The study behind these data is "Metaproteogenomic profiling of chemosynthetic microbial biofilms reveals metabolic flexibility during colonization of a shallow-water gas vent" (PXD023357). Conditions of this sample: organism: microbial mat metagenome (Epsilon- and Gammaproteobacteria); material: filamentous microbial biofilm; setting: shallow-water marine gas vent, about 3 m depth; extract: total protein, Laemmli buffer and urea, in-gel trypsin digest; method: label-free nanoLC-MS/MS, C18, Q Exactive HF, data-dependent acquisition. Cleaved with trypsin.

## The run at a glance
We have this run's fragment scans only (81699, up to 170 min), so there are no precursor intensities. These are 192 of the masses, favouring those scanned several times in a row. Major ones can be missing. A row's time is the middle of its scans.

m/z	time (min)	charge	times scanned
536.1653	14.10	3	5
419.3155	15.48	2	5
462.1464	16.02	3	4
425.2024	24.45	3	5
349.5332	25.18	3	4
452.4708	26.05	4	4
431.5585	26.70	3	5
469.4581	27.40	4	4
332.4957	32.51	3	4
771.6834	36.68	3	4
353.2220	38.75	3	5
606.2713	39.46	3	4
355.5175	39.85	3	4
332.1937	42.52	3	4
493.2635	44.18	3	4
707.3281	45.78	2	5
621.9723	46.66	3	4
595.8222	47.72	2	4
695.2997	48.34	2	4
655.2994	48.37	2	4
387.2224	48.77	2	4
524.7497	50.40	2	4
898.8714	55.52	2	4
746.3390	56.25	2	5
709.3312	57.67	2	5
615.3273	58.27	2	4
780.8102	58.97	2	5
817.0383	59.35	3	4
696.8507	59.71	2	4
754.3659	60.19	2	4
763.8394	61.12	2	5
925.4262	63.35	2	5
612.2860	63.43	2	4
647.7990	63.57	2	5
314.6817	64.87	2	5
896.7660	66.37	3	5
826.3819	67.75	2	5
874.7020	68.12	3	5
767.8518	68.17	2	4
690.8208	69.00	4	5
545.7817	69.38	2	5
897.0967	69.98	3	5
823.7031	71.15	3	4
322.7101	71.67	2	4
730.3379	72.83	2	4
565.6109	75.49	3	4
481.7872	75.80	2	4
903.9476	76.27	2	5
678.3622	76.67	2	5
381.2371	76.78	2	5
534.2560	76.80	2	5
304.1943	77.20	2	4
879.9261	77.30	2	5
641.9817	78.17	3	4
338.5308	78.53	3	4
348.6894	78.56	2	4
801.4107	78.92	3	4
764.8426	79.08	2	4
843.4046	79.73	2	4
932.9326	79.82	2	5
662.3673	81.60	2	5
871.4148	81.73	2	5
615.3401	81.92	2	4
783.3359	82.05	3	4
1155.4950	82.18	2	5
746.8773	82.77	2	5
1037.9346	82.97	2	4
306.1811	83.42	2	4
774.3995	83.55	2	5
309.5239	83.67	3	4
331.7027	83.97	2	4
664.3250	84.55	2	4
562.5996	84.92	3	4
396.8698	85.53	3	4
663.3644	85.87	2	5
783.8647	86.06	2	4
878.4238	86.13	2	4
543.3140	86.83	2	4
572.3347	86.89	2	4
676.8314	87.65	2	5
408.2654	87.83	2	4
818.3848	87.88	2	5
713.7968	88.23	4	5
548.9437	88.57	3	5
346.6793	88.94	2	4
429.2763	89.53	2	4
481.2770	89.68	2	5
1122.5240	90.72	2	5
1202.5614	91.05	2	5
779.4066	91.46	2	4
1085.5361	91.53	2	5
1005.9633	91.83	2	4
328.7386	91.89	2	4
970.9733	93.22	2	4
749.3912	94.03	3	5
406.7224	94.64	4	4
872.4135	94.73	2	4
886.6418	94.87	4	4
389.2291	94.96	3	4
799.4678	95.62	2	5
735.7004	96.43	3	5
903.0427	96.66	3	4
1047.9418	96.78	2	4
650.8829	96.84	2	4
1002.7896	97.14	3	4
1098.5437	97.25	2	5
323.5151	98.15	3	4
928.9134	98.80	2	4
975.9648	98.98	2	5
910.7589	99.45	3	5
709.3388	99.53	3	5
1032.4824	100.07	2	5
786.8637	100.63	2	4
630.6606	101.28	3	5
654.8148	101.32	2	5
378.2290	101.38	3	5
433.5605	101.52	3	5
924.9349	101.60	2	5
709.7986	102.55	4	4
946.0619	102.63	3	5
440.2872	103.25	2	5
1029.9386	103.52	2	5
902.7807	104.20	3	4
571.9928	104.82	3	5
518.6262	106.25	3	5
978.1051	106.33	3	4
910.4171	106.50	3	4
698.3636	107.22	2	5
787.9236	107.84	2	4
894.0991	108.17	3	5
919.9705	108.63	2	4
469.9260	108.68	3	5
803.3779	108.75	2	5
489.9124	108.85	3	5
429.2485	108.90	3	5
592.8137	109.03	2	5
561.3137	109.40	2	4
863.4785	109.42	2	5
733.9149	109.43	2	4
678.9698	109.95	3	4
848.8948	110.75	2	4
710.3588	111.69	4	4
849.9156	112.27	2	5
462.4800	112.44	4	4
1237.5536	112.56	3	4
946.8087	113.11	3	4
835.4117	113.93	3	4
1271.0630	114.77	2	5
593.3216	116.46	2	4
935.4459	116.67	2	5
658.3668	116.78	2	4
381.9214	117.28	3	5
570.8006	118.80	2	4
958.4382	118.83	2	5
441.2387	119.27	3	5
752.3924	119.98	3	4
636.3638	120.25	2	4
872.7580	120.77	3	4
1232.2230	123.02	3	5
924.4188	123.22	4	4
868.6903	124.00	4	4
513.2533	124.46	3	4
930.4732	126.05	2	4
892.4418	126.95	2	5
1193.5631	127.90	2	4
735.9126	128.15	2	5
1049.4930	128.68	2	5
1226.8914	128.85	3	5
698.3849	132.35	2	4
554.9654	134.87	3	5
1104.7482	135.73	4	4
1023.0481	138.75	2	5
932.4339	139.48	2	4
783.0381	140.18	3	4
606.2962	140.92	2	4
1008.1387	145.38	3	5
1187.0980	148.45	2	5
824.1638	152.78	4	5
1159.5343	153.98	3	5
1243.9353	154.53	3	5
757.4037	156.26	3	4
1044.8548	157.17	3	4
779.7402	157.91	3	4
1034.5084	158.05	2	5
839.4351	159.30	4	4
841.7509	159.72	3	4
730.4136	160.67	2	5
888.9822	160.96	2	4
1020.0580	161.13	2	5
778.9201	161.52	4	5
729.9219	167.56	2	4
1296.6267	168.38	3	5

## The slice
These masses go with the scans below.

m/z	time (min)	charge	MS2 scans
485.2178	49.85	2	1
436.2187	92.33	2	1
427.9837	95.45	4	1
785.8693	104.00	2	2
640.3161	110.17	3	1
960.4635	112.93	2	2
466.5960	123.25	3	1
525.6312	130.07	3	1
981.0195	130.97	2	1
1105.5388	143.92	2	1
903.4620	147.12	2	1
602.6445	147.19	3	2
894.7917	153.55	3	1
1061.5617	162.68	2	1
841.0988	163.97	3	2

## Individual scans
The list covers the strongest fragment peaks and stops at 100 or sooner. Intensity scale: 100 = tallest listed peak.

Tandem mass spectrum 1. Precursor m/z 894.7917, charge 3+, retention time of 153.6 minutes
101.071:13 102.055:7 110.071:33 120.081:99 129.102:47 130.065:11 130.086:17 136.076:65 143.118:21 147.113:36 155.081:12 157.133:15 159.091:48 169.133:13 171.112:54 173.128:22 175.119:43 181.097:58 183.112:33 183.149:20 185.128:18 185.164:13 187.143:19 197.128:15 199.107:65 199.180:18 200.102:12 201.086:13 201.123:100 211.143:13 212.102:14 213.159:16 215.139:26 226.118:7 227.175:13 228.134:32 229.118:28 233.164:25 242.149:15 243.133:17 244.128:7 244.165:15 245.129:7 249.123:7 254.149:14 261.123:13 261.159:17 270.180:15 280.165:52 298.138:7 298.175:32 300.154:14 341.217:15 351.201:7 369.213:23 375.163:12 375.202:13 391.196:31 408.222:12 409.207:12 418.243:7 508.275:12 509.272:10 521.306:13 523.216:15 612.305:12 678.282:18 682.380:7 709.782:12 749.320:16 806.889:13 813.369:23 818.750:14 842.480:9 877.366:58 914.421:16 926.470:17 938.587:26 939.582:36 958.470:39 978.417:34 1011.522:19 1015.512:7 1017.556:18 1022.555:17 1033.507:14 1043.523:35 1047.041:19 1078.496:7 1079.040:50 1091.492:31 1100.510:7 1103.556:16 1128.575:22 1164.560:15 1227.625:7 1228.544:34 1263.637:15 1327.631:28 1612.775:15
Top candidate: EVPTVAGLGFVWVVHLPPQENLDK with a calcium ion in place of two protons (+37.947 Da) (unlocalised)
Est. probability: 40%
Alternatives: none
Labelled peaks: [(201.123, "a_2"), (120.081, "imm. F"), (1079.040, "y_19^2"), (159.091, "imm. W"), (129.102, "y_1-H2O"), (958.470, "y_16^2"), (147.113, "y_1"), (1043.523, "y_18^2"), (978.417, "y_8"), (110.071, "imm. H"), (228.134, "int. VAG"), (298.175, "a_3"), (1091.492, "y_9"), (229.118, "b_2"), (1327.631, "y_11"), (369.213, "int. PTVA"), (1128.575, "y_20^2"), (130.086, "y_1-NH3"), (341.217, "int. VAGL"), (242.149, "int. AGL"), (1612.775, "y_13"), (818.750, "y_22^3"), (806.889, "y_13^2"), (101.071, "imm. Q"), (375.202, "int. GLGF"), (508.275, "b_5-H2O"), (409.207, "b_4-H2O"), (102.055, "a_1"), (1227.625, "y_22^2"), (244.128, "y_2-H2O")]

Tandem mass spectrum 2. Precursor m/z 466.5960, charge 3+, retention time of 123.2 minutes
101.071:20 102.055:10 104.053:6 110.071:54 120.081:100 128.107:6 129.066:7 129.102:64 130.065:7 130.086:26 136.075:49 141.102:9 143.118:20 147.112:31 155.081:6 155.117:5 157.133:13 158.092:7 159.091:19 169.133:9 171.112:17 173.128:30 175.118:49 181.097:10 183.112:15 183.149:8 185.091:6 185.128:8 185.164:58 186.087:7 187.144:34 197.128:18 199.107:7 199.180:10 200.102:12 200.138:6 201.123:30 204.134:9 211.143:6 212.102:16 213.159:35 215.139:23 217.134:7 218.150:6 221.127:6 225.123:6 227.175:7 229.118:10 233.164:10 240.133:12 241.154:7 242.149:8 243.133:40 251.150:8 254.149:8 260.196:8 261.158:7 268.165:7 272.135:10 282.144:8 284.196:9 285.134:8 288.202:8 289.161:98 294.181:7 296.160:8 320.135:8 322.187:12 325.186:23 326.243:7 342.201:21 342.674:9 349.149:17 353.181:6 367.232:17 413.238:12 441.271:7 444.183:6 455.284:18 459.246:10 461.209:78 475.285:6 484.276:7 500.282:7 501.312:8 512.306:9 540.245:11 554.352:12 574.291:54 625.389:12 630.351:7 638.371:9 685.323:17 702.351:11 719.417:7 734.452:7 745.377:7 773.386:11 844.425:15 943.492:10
Top candidate: LVLEVAAQLGDNR
Est. probability: 99%
Alternatives: none
Labelled peaks: [(289.161, "y_2"), (461.209, "y_4"), (185.164, "a_2"), (574.291, "y_5"), (175.118, "y_1"), (213.159, "b_2"), (342.201, "int. VLE"), (101.071, "imm. Q"), (455.284, "b_4"), (685.323, "y_6-NH3"), (844.425, "y_8"), (625.389, "b_6"), (554.352, "b_5"), (413.238, "int. LEVA"), (702.351, "y_6"), (773.386, "y_7"), (272.135, "y_2-NH3"), (102.055, "imm. E"), (943.492, "y_9"), (342.674, "y_6-H2O^2"), (242.149, "int. VAA"), (158.092, "y_1-NH3"), (326.243, "b_3"), (441.271, "int. VLEV"), (444.183, "y_4-NH3")]

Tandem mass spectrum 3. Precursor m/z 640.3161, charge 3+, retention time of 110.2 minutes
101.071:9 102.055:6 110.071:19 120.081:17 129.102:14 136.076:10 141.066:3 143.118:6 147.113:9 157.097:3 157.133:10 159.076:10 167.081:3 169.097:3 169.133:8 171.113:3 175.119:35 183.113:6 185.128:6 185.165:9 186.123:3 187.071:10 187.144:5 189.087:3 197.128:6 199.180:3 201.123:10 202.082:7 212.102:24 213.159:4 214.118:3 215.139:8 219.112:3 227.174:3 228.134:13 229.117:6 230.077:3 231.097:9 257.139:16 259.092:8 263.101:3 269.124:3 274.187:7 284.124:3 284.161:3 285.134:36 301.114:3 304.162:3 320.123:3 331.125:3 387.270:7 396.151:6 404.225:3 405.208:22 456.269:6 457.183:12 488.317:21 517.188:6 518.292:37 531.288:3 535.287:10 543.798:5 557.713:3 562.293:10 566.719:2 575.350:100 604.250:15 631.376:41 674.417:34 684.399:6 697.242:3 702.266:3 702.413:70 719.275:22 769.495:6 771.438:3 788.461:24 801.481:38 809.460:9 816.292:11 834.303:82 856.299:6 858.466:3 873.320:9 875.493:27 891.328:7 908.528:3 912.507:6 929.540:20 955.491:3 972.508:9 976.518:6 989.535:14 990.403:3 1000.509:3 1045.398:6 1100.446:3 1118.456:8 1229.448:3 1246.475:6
Top candidate: GENDTGSTEVQVALITER
Est. probability: 98%
Alternatives: none
Labelled peaks: [(702.413, "y_6"), (631.376, "y_5"), (801.481, "y_7"), (518.292, "y_4"), (175.119, "y_1"), (405.208, "y_3"), (929.540, "y_8"), (187.071, "b_2"), (159.076, "a_2"), (101.071, "imm. Q"), (873.320, "b_9-H2O"), (1118.456, "b_11"), (891.328, "b_9"), (456.269, "y_8-H2O^2"), (102.055, "imm. E"), (684.399, "y_6-H2O"), (517.188, "b_5"), (912.507, "y_8-NH3"), (301.114, "b_3"), (1100.446, "b_11-H2O"), (331.125, "int. NDT"), (304.162, "y_2"), (990.403, "b_10")]

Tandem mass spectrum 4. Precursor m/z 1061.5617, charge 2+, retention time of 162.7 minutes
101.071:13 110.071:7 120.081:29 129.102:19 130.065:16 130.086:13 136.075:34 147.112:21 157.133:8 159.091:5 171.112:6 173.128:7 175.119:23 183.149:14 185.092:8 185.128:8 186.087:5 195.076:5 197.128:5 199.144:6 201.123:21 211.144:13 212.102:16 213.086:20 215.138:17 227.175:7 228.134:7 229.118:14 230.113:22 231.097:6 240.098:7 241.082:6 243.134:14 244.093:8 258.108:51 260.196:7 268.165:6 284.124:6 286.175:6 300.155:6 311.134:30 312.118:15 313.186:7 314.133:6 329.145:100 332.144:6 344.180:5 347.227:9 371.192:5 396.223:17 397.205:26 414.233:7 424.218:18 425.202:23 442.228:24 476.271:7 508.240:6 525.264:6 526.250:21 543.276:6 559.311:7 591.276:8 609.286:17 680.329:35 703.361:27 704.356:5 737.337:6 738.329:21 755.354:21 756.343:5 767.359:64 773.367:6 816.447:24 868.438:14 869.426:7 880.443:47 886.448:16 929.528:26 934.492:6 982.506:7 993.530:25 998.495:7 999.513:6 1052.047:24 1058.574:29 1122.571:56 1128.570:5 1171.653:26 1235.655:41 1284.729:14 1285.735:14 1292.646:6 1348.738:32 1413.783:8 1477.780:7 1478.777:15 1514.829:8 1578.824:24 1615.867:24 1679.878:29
Top candidate: QEAITTELIEIISGM(ox)ESLK at M+1
Est. probability: 90%
Alternatives: none
Labelled peaks: [(329.145, "b_3"), (767.359, "y_7"), (1122.571, "y_10"), (258.108, "b_2"), (880.443, "y_8"), (1235.655, "y_11"), (680.329, "y_6"), (1348.738, "y_12"), (311.134, "b_3-H2O"), (1679.878, "y_15"), (1058.574, "y_10-CH4SO"), (703.361, "y_7-CH4SO"), (1171.653, "y_11-CH4SO"), (929.528, "y_9-CH4SO"), (993.530, "y_9"), (1052.047, "precursor-H2O^2"), (442.228, "b_4"), (1615.867, "y_15-CH4SO"), (1578.824, "y_14"), (816.447, "y_8-CH4SO"), (425.202, "b_4-NH3"), (230.113, "a_2"), (526.250, "b_5-NH3"), (147.112, "y_1"), (201.123, "int. IS"), (755.354, "b_7-H2O"), (213.086, "int. TE-H2O"), (129.102, "y_1-H2O"), (424.218, "b_4-H2O"), (215.138, "int. IT"), (886.448, "b_8"), (1478.777, "y_13 isotope"), (312.118, "b_3-NH3"), (243.134, "int. EL"), (868.438, "b_8-H2O"), (101.071, "a_1"), (130.086, "y_1-NH3"), (347.227, "y_3"), (157.133, "int. AI-CO"), (1514.829, "y_14-CH4SO"), (185.128, "int. AI"), (1413.783, "y_13-CH4SO"), (476.271, "y_4"), (982.506, "b_9-NH3"), (869.426, "b_8-NH3"), (240.098, "b_2-H2O"), (227.175, "int. LI"), (173.128, "int. IS-CO"), (559.311, "y_5-CH4SO"), (1477.780, "y_13"), (260.196, "y_2"), (414.233, "a_4"), (231.097, "int. TE"), (268.165, "int. AIT-H2O"), (773.367, "b_7"), (241.082, "b_2-NH3"), (286.175, "int. AIT"), (332.144, "int. TTE"), (314.133, "int. TTE-H2O"), (525.264, "b_5-H2O"), (543.276, "b_5"), (197.128, "int. IT-H2O"), (756.343, "b_7-NH3"), (1128.570, "b_10"), (344.180, "int. TEL")]

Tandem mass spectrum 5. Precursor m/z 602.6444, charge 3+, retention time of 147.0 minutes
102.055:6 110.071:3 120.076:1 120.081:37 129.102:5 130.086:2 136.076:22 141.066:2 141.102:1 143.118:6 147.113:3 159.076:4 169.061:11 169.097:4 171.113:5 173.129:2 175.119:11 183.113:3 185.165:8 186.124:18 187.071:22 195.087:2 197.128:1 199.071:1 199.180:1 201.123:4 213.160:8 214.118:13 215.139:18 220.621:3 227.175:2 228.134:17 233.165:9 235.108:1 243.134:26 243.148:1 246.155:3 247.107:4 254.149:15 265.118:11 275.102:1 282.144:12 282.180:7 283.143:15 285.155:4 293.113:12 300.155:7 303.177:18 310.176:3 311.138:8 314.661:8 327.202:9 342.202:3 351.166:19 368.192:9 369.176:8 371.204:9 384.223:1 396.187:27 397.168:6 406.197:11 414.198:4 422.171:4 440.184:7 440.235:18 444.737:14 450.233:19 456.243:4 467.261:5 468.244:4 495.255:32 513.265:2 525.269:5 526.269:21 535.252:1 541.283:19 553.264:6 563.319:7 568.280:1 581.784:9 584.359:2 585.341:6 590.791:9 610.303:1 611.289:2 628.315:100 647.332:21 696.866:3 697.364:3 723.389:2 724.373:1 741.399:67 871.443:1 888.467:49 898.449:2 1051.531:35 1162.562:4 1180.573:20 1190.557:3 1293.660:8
Top candidate: EGLNVLEYFISTHGAR
Est. probability: 99%
Alternatives: none
Labelled peaks: [(628.315, "y_6"), (741.399, "y_7"), (888.467, "y_8"), (120.081, "imm. F"), (1051.531, "y_9"), (495.255, "b_5-H2O"), (396.187, "b_4-H2O"), (243.134, "int. LE"), (136.076, "imm. Y"), (187.071, "b_2"), (526.269, "y_9^2"), (647.332, "y_11^2"), (1180.573, "y_10"), (541.283, "y_5"), (440.235, "y_4"), (186.124, "int. NV-CO"), (215.139, "int. LE-CO"), (303.177, "y_3"), (228.134, "int. LN"), (283.143, "int. YF-CO"), (444.737, "y_8^2"), (214.118, "int. NV"), (282.144, "b_3-H2O"), (293.113, "int. EY"), (406.197, "int. LEY"), (169.061, "b_2-H2O"), (265.118, "int. EY-CO"), (175.119, "y_1"), (581.784, "y_10-H2O^2"), (590.791, "y_10^2"), (371.204, "y_7^2"), (327.202, "int. LNV"), (213.160, "int. VL"), (314.661, "y_6^2"), (311.138, "int. YF"), (1293.660, "y_11"), (185.165, "int. VL-CO"), (440.184, "int. EYF"), (300.155, "b_3"), (553.264, "int. LEYF"), (102.055, "a_1"), (143.118, "int. GL-CO"), (397.168, "b_4-NH3"), (171.113, "int. GL"), (201.123, "int. IS"), (422.171, "int. EYF-H2O"), (456.243, "int. NVLE"), (1162.562, "y_10-H2O"), (414.198, "b_4"), (285.155, "int. GLN"), (159.076, "a_2"), (342.202, "int. VLE"), (220.621, "y_4^2"), (183.113, "int. IS-H2O"), (697.364, "y_12^2 isotope"), (110.071, "imm. H"), (696.866, "y_12^2"), (246.155, "y_2"), (611.289, "y_6-NH3"), (195.087, "int. HG"), (723.389, "y_7-H2O"), (173.129, "int. IS-CO"), (513.265, "b_5"), (610.303, "y_6-H2O"), (384.223, "int. GLNV"), (724.373, "y_7-NH3"), (871.443, "y_8-NH3"), (275.102, "int. EY-H2O")]

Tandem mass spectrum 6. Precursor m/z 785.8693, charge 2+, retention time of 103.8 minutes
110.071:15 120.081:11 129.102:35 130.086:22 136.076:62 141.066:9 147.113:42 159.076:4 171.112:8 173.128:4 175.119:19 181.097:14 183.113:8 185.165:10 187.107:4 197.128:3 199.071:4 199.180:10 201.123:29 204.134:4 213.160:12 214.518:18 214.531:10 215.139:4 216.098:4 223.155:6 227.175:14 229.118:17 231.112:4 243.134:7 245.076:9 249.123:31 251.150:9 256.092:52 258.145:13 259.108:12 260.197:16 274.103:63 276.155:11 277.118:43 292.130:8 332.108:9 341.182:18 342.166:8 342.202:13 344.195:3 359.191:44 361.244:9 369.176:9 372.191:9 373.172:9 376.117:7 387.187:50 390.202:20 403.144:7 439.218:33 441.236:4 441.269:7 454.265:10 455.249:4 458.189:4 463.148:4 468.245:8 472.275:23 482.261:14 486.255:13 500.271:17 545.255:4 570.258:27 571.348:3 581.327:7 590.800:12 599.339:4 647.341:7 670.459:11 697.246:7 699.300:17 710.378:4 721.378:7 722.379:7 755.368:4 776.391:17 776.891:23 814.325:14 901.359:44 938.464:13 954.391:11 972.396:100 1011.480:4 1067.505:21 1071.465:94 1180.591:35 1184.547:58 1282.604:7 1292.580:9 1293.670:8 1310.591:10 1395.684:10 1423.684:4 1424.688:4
Top candidate: GTEVLVASDEMYEK
Est. probability: 99%
Alternatives: none
Labelled peaks: [(972.396, "y_8"), (1071.465, "y_9"), (274.103, "int. ASD"), (136.076, "imm. Y"), (1184.547, "y_10"), (256.092, "int. ASD-H2O"), (387.187, "b_4"), (901.359, "y_7"), (359.191, "a_4"), (147.113, "y_1"), (129.102, "y_1-H2O"), (439.218, "y_3"), (201.123, "int. EV-CO"), (570.258, "y_4"), (472.275, "a_5"), (130.086, "y_1-NH3"), (229.118, "int. EV"), (500.271, "b_5"), (699.300, "y_5"), (814.325, "y_6"), (482.261, "b_5-H2O"), (258.145, "y_2-H2O"), (342.202, "int. EVL"), (213.160, "int. VL"), (954.391, "y_8-H2O"), (276.155, "y_2"), (185.165, "int. VL-CO"), (369.176, "b_4-H2O"), (245.076, "int. DE"), (373.172, "int. VASD"), (141.066, "b_2-H2O"), (332.108, "int. SDE"), (171.112, "int. VA"), (441.269, "int. EVLV"), (376.117, "int. DEM"), (581.327, "b_6-H2O"), (403.144, "int. ASDE"), (599.339, "b_6"), (159.076, "b_2"), (463.148, "int. SDEM"), (571.348, "a_6")]

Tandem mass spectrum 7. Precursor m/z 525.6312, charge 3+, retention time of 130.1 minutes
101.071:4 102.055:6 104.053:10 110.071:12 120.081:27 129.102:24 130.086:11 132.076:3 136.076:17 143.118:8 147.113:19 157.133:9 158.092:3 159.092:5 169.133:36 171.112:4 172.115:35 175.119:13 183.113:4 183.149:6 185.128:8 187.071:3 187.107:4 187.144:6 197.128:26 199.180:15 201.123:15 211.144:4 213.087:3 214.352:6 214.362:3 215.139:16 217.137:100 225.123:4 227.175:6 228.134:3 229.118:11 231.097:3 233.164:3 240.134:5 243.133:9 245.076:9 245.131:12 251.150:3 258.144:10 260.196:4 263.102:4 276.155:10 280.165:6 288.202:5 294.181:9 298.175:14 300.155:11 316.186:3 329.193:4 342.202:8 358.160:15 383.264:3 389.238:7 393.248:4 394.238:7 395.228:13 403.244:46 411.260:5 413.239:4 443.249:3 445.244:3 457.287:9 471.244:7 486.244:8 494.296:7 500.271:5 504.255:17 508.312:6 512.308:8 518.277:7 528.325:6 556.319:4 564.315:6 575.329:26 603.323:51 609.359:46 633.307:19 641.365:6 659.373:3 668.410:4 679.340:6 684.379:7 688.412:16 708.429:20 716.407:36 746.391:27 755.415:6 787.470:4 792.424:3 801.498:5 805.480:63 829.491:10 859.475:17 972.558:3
Top candidate: RPYSVILLDE(me)VEK
Est. probability: 60%
Alternatives: none
Labelled peaks: [(603.323, "b_5"), (716.407, "b_6"), (746.391, "y_6"), (575.329, "a_5"), (129.102, "y_1-H2O"), (633.307, "y_5"), (147.113, "y_1"), (859.475, "y_7"), (504.255, "b_4"), (136.076, "imm. Y"), (688.412, "a_6"), (358.160, "int. DE(me)V"), (130.086, "y_1-NH3"), (829.491, "b_7"), (258.144, "y_2-H2O"), (276.155, "y_2"), (342.202, "int. LLD"), (486.244, "b_4-H2O"), (471.244, "int. LDE(me)V"), (518.277, "y_4"), (641.365, "b_11-H2O^2"), (102.055, "imm. E"), (801.498, "a_7"), (500.271, "y_4-H2O"), (972.558, "y_8")]

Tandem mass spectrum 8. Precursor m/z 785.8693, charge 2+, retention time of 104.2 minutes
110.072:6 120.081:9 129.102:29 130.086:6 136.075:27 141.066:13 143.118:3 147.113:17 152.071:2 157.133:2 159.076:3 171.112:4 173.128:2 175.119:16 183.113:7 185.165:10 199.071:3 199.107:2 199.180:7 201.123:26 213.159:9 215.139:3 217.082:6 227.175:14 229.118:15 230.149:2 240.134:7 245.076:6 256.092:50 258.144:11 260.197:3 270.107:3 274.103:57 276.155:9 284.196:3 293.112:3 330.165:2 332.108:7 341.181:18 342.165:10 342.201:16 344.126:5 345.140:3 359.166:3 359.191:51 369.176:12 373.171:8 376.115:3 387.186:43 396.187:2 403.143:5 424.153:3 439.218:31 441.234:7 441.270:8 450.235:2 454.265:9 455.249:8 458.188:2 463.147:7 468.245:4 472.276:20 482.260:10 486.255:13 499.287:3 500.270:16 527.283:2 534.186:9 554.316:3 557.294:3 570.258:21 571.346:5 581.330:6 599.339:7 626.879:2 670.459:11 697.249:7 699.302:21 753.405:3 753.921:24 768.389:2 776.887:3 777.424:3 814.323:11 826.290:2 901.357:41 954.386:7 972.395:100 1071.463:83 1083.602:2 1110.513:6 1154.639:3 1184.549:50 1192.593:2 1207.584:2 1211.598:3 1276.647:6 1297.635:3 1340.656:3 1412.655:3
Same precursor as scan 6 and at about the same time. Shared peaks include that scan's y_3, y_4, y_5, y_6, y_7, y_8, y_9 and y_10.
Top candidate: GTEVLVASDEMYEK
Est. probability: 99%
Alternatives: none
Labelled peaks: [(972.395, "y_8"), (1071.463, "y_9"), (274.103, "int. ASD"), (359.191, "a_4"), (256.092, "int. ASD-H2O"), (1184.549, "y_10"), (387.186, "b_4"), (901.357, "y_7"), (439.218, "y_3"), (129.102, "y_1-H2O"), (136.075, "imm. Y"), (201.123, "int. EV-CO"), (699.302, "y_5"), (570.258, "y_4"), (472.276, "a_5"), (147.113, "y_1"), (500.270, "b_5"), (342.201, "int. EVL"), (229.118, "int. EV"), (141.066, "b_2-H2O"), (369.176, "b_4-H2O"), (258.144, "y_2-H2O"), (814.323, "y_6"), (482.260, "b_5-H2O"), (185.165, "int. VL-CO"), (213.159, "int. VL"), (276.155, "y_2"), (441.270, "int. EVLV"), (373.171, "int. VASD"), (599.339, "b_6"), (954.386, "y_8-H2O"), (463.147, "int. SDEM"), (332.108, "int. SDE"), (245.076, "int. DE"), (130.086, "y_1-NH3"), (217.082, "int. DE-CO"), (581.330, "b_6-H2O"), (403.143, "int. ASDE"), (571.346, "a_6"), (171.112, "int. VA"), (270.107, "b_3-H2O"), (159.076, "b_2"), (293.112, "int. YE"), (284.196, "int. LVA"), (1412.655, "y_12"), (376.115, "int. DEM"), (143.118, "int. VA-CO"), (424.153, "int. EMY"), (330.165, "int. TEV")]

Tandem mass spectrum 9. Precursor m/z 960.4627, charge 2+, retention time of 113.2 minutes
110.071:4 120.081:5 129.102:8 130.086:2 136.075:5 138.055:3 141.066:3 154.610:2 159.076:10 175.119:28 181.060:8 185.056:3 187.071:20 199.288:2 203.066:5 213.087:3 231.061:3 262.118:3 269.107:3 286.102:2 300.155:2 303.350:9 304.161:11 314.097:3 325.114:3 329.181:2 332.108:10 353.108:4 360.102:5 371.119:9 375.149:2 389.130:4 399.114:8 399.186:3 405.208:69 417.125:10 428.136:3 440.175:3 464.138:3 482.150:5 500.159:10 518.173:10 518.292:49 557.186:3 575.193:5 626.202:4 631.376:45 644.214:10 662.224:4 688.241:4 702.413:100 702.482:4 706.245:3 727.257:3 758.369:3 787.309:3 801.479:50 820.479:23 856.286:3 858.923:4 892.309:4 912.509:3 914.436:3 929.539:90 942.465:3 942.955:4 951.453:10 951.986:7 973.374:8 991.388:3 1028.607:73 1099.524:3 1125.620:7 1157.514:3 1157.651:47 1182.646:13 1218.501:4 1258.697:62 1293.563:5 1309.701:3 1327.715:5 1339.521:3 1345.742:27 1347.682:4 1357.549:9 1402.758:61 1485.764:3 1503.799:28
Top candidate: GEN(deam)DTGSTEVQVALLTER
Est. probability: 50%
Alternatives: GEN(deam)DTGSTEVQVALITER [50%]
Labelled peaks, taking the likeliest candidate: [(702.413, "y_6"), (929.539, "y_8"), (1028.607, "y_9"), (405.208, "y_3"), (1258.697, "y_11"), (1402.758, "y_13"), (801.479, "y_7"), (518.292, "y_4"), (1157.651, "y_10"), (631.376, "y_5"), (175.119, "y_1"), (1503.799, "y_14"), (187.071, "b_2"), (304.161, "y_2"), (951.453, "precursor-H2O^2"), (332.108, "int. N(deam)DT"), (644.214, "b_7-H2O"), (500.159, "b_5-H2O"), (417.125, "b_4"), (518.173, "b_5"), (159.076, "a_2"), (399.114, "b_4-H2O"), (973.374, "b_10-H2O"), (575.193, "b_6"), (203.066, "int. N(deam)D-CO"), (1327.715, "y_12-H2O"), (360.102, "int. EN(deam)D"), (892.309, "b_9"), (662.224, "b_7"), (389.130, "a_4"), (1218.501, "b_12"), (858.923, "y_16-NH3^2"), (231.061, "int. N(deam)D"), (912.509, "y_8-NH3"), (991.388, "b_10"), (557.186, "b_6-H2O"), (314.097, "int. N(deam)DT-H2O"), (375.149, "int. GSTE")]

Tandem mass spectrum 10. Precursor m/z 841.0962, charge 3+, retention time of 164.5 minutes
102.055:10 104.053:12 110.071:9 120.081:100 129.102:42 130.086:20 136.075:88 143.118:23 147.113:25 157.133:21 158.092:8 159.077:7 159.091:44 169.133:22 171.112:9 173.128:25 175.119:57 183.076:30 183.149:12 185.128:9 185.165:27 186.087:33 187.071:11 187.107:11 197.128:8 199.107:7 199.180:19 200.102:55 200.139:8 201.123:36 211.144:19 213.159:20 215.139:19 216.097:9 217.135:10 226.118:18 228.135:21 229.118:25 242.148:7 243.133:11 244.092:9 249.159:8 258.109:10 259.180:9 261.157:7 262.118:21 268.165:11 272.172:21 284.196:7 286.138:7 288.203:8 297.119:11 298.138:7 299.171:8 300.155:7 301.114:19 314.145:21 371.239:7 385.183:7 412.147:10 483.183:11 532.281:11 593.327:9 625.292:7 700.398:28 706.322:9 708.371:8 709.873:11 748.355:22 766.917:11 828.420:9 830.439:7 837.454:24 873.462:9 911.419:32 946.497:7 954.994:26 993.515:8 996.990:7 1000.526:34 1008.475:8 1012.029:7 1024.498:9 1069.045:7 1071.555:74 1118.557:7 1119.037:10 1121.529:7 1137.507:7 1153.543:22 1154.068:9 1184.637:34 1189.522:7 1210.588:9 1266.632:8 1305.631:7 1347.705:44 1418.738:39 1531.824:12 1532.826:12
Top candidate: AQNADLYDVLAYIAYHSEIVPR
Est. probability: 99%
Alternatives: none
Labelled peaks: [(136.075, "imm. Y"), (1071.555, "y_9"), (175.119, "y_1"), (200.102, "b_2"), (1347.705, "y_11"), (1418.738, "y_12"), (1000.526, "y_8"), (1184.637, "y_10"), (183.076, "b_2-NH3"), (700.398, "y_6"), (954.994, "y_16^2"), (837.454, "y_7"), (272.172, "y_2"), (314.145, "b_3"), (301.114, "int. NAD"), (1532.826, "y_13 isotope"), (1531.824, "y_13"), (709.873, "y_12^2"), (483.183, "b_5-NH3"), (297.119, "b_3-NH3"), (102.055, "imm. E"), (110.071, "imm. H"), (873.462, "y_15^2"), (158.092, "y_1-NH3"), (1069.045, "y_18^2"), (300.155, "int. ADL"), (284.196, "int. VLA"), (385.183, "b_4"), (371.239, "y_3")]

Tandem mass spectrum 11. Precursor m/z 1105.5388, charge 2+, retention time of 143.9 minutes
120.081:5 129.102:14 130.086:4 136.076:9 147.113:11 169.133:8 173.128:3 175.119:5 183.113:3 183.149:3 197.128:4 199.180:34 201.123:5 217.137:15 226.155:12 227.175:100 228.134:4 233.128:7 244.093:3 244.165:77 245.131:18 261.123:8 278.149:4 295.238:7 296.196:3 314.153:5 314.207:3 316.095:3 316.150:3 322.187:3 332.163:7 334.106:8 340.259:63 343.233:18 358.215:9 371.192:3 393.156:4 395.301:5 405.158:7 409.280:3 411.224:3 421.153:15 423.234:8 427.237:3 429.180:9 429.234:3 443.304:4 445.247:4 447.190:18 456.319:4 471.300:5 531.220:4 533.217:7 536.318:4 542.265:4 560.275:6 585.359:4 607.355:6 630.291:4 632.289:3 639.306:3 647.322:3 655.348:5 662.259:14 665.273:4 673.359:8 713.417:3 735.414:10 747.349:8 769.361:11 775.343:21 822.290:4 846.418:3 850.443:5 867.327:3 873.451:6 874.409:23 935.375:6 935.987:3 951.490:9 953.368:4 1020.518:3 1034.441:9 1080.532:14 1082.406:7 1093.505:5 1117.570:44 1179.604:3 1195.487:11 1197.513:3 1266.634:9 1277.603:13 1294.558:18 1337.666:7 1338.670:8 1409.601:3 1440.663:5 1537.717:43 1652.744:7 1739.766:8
Top candidate: ILLMSDP(ox)FC(cam)PFC(cam)QEIVPK
Est. probability: 99%
Alternatives: none
Labelled peaks: [(227.175, "b_2"), (244.165, "y_2"), (340.259, "b_3"), (1117.570, "y_9"), (1537.717, "y_12"), (199.180, "a_2"), (775.343, "int. PFC(cam)QEI"), (343.233, "y_3"), (447.190, "int. LMSD"), (245.131, "int. LM"), (217.137, "int. LM-CO"), (421.153, "int. P(ox)FC(cam)"), (662.259, "int. PFC(cam)QE"), (129.102, "y_1-H2O"), (1277.603, "y_10"), (226.155, "y_2-H2O"), (147.113, "y_1"), (769.361, "y_12^2"), (358.215, "int. LLM"), (1739.766, "y_14"), (261.123, "int. P(ox)F"), (334.106, "int. MSD"), (673.359, "b_6"), (169.133, "int. VP-CO"), (233.128, "int. P(ox)F-CO"), (332.163, "int. LMS"), (1652.744, "y_13"), (405.158, "int. FC(cam)P"), (533.217, "int. PFC(cam)Q"), (873.451, "y_7"), (655.348, "b_6-H2O"), (314.153, "int. LMS-H2O"), (471.300, "b_4"), (1093.505, "b_9"), (120.081, "imm. F"), (665.273, "int. P(ox)FC(cam)PF"), (531.220, "int. C(cam)QEI"), (130.086, "y_1-NH3"), (445.247, "int. LLMS"), (456.319, "y_4"), (443.304, "a_4"), (585.359, "y_5"), (197.128, "int. VP"), (371.192, "int. QEI"), (713.417, "y_6"), (639.306, "y_10^2"), (316.095, "int. MSD-H2O"), (1020.518, "y_8")]

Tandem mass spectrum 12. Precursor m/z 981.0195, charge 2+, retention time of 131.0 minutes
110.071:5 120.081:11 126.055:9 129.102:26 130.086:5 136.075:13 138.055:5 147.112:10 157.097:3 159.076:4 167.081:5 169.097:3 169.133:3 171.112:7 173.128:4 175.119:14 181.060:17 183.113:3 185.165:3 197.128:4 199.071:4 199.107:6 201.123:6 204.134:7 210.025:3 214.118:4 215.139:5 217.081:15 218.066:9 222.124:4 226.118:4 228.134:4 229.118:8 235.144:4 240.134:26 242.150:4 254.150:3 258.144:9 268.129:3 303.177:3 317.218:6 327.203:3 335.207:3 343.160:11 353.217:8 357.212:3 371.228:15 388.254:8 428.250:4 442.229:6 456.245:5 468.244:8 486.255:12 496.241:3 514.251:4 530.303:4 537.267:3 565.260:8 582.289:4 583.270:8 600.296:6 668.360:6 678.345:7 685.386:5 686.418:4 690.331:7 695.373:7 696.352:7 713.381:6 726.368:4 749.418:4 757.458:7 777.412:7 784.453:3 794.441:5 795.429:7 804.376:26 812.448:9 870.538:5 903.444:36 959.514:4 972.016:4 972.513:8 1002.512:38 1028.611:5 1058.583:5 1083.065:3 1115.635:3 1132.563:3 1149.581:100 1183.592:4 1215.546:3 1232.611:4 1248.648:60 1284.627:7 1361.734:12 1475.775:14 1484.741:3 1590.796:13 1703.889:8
Top candidate: EKLDNLVFVVNC(cam)NLQR
Est. probability: 99%
Alternatives: none
Labelled peaks: [(1149.581, "y_9"), (1248.648, "y_10"), (1002.512, "y_8"), (903.444, "y_7"), (240.134, "b_2-H2O"), (804.376, "y_6"), (371.228, "b_3"), (1475.775, "y_12"), (175.119, "y_1"), (1590.796, "y_13"), (1361.734, "y_11"), (486.255, "b_4"), (343.160, "int. LDN"), (120.081, "imm. F"), (258.144, "b_2"), (812.448, "b_7"), (972.513, "precursor-H2O^2 isotope"), (583.270, "b_5-NH3"), (353.217, "b_3-H2O"), (468.244, "b_4-H2O"), (1703.889, "y_14"), (229.118, "int. LD"), (695.373, "b_6-H2O"), (795.429, "b_7-NH3"), (690.331, "y_5"), (696.352, "b_6-NH3"), (713.381, "b_6"), (201.123, "int. LD-CO"), (442.229, "int. DNLV"), (600.296, "b_5"), (685.386, "a_6"), (456.245, "int. LDNL"), (794.441, "b_7-H2O"), (1058.583, "b_9"), (972.016, "precursor-H2O^2"), (214.118, "int. VN"), (959.514, "b_8"), (582.289, "b_5-H2O"), (242.150, "int. LQ"), (530.303, "y_4"), (228.134, "int. NL"), (327.203, "int. NLV"), (303.177, "y_2"), (1132.563, "y_9-NH3"), (357.212, "int. KLD"), (784.453, "a_7")]

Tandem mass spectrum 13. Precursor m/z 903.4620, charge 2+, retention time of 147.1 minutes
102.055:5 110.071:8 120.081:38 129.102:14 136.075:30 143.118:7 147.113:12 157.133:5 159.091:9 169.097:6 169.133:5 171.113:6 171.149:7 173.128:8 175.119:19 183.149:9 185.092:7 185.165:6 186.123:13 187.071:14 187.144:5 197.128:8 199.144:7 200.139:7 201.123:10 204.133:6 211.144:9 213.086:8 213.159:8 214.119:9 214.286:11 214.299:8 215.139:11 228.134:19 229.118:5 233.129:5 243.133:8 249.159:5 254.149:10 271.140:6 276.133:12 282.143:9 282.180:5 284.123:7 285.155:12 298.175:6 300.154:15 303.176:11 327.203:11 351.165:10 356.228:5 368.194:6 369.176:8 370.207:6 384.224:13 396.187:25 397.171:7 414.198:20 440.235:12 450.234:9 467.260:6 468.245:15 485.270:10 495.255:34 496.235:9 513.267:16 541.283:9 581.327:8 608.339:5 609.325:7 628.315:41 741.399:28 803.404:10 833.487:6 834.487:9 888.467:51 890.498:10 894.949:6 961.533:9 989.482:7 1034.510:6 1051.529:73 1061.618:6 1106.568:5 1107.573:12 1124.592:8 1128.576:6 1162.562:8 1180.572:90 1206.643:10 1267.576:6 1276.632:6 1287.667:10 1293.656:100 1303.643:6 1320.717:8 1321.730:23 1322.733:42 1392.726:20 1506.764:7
The same neutral mass as scan 5, at another charge and at about the same time. Shared peaks include that scan's y_4, y_5, y_6, y_7, y_8, y_9, y_10 and y_11.
Top candidate: EGLNVLEYFISTHGAR
Est. probability: 99%
Alternatives: none
Labelled peaks: [(1293.656, "y_11"), (1180.572, "y_10"), (1051.529, "y_9"), (888.467, "y_8"), (628.315, "y_6"), (120.081, "imm. F"), (495.255, "b_5-H2O"), (136.075, "imm. Y"), (741.399, "y_7"), (396.187, "b_4-H2O"), (414.198, "b_4"), (1392.726, "y_12"), (175.119, "y_1"), (228.134, "int. LN"), (513.267, "b_5"), (300.154, "b_3"), (187.071, "b_2"), (384.224, "int. GLNV"), (186.123, "int. NV-CO"), (285.155, "int. GLN"), (440.235, "y_4"), (215.139, "int. LE-CO"), (327.203, "int. LNV"), (303.176, "y_3"), (485.270, "a_5"), (201.123, "int. IS"), (541.283, "y_5"), (282.143, "b_3-H2O"), (496.235, "b_5-NH3"), (214.119, "int. NV"), (213.159, "int. VL"), (173.128, "int. IS-CO"), (243.133, "int. LE"), (1162.562, "y_10-H2O"), (110.071, "imm. H"), (1506.764, "y_13"), (397.171, "b_4-NH3"), (609.325, "b_6-NH3"), (200.139, "int. LN-CO"), (143.118, "int. GL-CO"), (1276.632, "y_11-NH3"), (894.949, "precursor-NH3^2"), (171.113, "int. GL"), (1034.510, "y_9-NH3"), (185.165, "int. VL-CO"), (102.055, "a_1"), (608.339, "b_6-H2O")]

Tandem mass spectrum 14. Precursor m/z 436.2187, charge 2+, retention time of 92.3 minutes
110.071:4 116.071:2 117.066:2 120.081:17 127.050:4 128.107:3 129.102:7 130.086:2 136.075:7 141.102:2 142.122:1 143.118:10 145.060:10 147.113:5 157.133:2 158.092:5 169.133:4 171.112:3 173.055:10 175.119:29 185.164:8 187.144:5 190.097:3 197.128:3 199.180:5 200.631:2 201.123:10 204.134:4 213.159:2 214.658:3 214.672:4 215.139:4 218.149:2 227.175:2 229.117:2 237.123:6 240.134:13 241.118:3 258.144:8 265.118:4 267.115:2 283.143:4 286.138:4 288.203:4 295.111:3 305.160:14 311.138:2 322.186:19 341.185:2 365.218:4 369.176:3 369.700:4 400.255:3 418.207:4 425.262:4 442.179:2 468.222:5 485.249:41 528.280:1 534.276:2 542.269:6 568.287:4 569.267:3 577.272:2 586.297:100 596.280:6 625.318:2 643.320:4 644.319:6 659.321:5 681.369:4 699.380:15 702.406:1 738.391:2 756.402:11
Top candidate: N(deam)GLTYFR
Est. probability: 99%
Alternatives: none
Labelled peaks: [(586.297, "y_4"), (485.249, "y_3"), (175.119, "y_1"), (322.186, "y_2"), (120.081, "imm. F"), (699.380, "y_5"), (305.160, "y_2-NH3"), (756.402, "y_6"), (173.055, "b_2"), (143.118, "int. GL-CO"), (145.060, "a_2"), (258.144, "a_3"), (136.075, "imm. Y"), (237.123, "int. TY-CO"), (158.092, "y_1-NH3"), (468.222, "y_3-NH3"), (187.144, "int. LT-CO"), (215.139, "int. LT"), (283.143, "int. YF-CO"), (568.287, "y_4-H2O"), (286.138, "b_3"), (265.118, "int. TY"), (369.700, "y_6-H2O^2"), (681.369, "y_5-H2O"), (569.267, "y_4-NH3"), (197.128, "int. LT-H2O"), (369.176, "b_4-H2O"), (171.112, "int. GL"), (738.391, "y_6-H2O"), (311.138, "int. YF"), (341.185, "y_5-H2O^2")]

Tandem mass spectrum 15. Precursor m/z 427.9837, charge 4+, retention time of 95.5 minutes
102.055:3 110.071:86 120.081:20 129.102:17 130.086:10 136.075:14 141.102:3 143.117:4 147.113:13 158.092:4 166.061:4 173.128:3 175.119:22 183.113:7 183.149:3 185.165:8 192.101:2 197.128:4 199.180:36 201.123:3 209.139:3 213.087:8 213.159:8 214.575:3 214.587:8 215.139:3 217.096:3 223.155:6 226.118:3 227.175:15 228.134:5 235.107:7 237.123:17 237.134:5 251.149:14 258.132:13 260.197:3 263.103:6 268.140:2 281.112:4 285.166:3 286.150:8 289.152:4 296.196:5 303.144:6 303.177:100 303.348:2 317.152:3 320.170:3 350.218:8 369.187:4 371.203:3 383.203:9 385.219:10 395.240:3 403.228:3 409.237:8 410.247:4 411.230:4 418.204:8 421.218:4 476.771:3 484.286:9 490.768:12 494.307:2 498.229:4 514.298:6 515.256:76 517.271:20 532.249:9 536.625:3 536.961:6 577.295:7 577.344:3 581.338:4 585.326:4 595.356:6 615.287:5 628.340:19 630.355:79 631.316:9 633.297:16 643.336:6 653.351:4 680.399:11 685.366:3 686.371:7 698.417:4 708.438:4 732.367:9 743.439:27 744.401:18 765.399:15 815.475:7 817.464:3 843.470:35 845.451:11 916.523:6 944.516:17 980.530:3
Top candidate: TYRPDVLVHLPDQR
Est. probability: 99%
Alternatives: none
Labelled peaks: [(303.177, "y_2"), (110.071, "imm. H"), (515.256, "y_4"), (175.119, "y_1"), (628.340, "y_5"), (944.516, "b_8"), (237.123, "a_2"), (633.297, "b_5"), (765.399, "y_6"), (136.075, "imm. Y"), (251.149, "int. HL"), (258.132, "y_4^2"), (845.451, "b_7"), (532.249, "int. YRPD"), (383.203, "y_6^2"), (732.367, "b_6"), (213.087, "int. PD"), (185.165, "int. VL-CO"), (286.150, "y_2-NH3"), (213.159, "int. VL"), (350.218, "int. LVH"), (418.204, "y_3"), (223.155, "int. HL-CO"), (916.523, "a_8"), (536.961, "y_13^3 isotope"), (237.134, "int. VH"), (615.287, "b_5-H2O"), (158.092, "y_1-NH3"), (498.229, "y_4-NH3"), (369.187, "int. RPD"), (421.218, "b_3"), (285.166, "y_2-H2O"), (536.625, "y_13^3"), (209.139, "int. VH-CO"), (320.170, "int. YR"), (317.152, "b_5^2")]

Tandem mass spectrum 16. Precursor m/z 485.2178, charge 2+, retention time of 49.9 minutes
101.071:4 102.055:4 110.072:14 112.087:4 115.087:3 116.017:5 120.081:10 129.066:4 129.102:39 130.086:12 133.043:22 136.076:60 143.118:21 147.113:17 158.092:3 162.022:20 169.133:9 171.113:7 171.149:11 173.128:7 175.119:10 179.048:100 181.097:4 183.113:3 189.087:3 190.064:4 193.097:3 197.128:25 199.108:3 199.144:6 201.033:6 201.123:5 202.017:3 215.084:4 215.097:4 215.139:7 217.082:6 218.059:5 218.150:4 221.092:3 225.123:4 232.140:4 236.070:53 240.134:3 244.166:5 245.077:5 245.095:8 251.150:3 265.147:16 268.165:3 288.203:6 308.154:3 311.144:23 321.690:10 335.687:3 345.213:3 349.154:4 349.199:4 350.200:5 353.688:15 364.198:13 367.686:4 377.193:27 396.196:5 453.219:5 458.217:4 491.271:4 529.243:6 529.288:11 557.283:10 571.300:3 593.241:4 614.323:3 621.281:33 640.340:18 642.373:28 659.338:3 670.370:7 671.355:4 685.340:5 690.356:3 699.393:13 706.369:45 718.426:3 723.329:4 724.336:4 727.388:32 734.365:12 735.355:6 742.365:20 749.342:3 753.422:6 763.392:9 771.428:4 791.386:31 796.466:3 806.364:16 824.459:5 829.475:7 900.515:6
Top candidate: YGRPM(ox)LGC(cam)
Est. probability: 98%
Alternatives: none
Labelled peaks: [(179.048, "y_1"), (136.076, "imm. Y"), (236.070, "y_2"), (706.369, "a_6"), (621.281, "b_5"), (727.388, "b_7-CH4SO"), (791.386, "b_7"), (377.193, "b_3"), (311.144, "b_5^2"), (133.043, "imm. C(cam)"), (742.365, "y_7-CH4SO"), (806.364, "y_7"), (734.365, "b_6"), (557.283, "b_5-CH4SO"), (763.392, "a_7"), (670.370, "b_6-CH4SO"), (529.243, "y_5-CH4SO"), (396.196, "b_7^2"), (218.059, "y_2-H2O"), (685.340, "y_6-CH4SO"), (453.219, "precursor-CH4SO^2"), (349.199, "a_3"), (367.686, "b_6^2"), (458.217, "int. GRPM(ox)"), (593.241, "y_5"), (349.154, "y_3"), (112.087, "imm. R-NH3"), (193.097, "a_2"), (749.342, "y_6"), (221.092, "b_2")]

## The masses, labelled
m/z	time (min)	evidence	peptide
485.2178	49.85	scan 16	YGRPM(ox)LGC(cam)
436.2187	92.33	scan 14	N(deam)GLTYFR
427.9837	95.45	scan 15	TYRPDVLVHLPDQR
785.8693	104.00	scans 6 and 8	GTEVLVASDEMYEK
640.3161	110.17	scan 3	GENDTGSTEVQVALITER
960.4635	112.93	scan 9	GEN(deam)DTGSTEVQVALLTER (I or L uncertain)
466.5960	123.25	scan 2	LVLEVAAQLGDNR
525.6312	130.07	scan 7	RPYSVILLDE(me)VEK (uncertain)
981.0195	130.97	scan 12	EKLDNLVFVVNC(cam)NLQR
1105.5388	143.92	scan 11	ILLMSDP(ox)FC(cam)PFC(cam)QEIVPK
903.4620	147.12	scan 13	EGLNVLEYFISTHGAR
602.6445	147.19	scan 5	EGLNVLEYFISTHGAR
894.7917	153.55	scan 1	EVPTVAGLGFVWVVHLPPQENLDK with a calcium ion in place of two protons (+37.947 Da); the site is not settled (only a guess)
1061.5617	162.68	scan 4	QEAITTELIEIISGM(ox)ESLK at M+1
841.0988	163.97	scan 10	AQNADLYDVLAYIAYHSEIVPR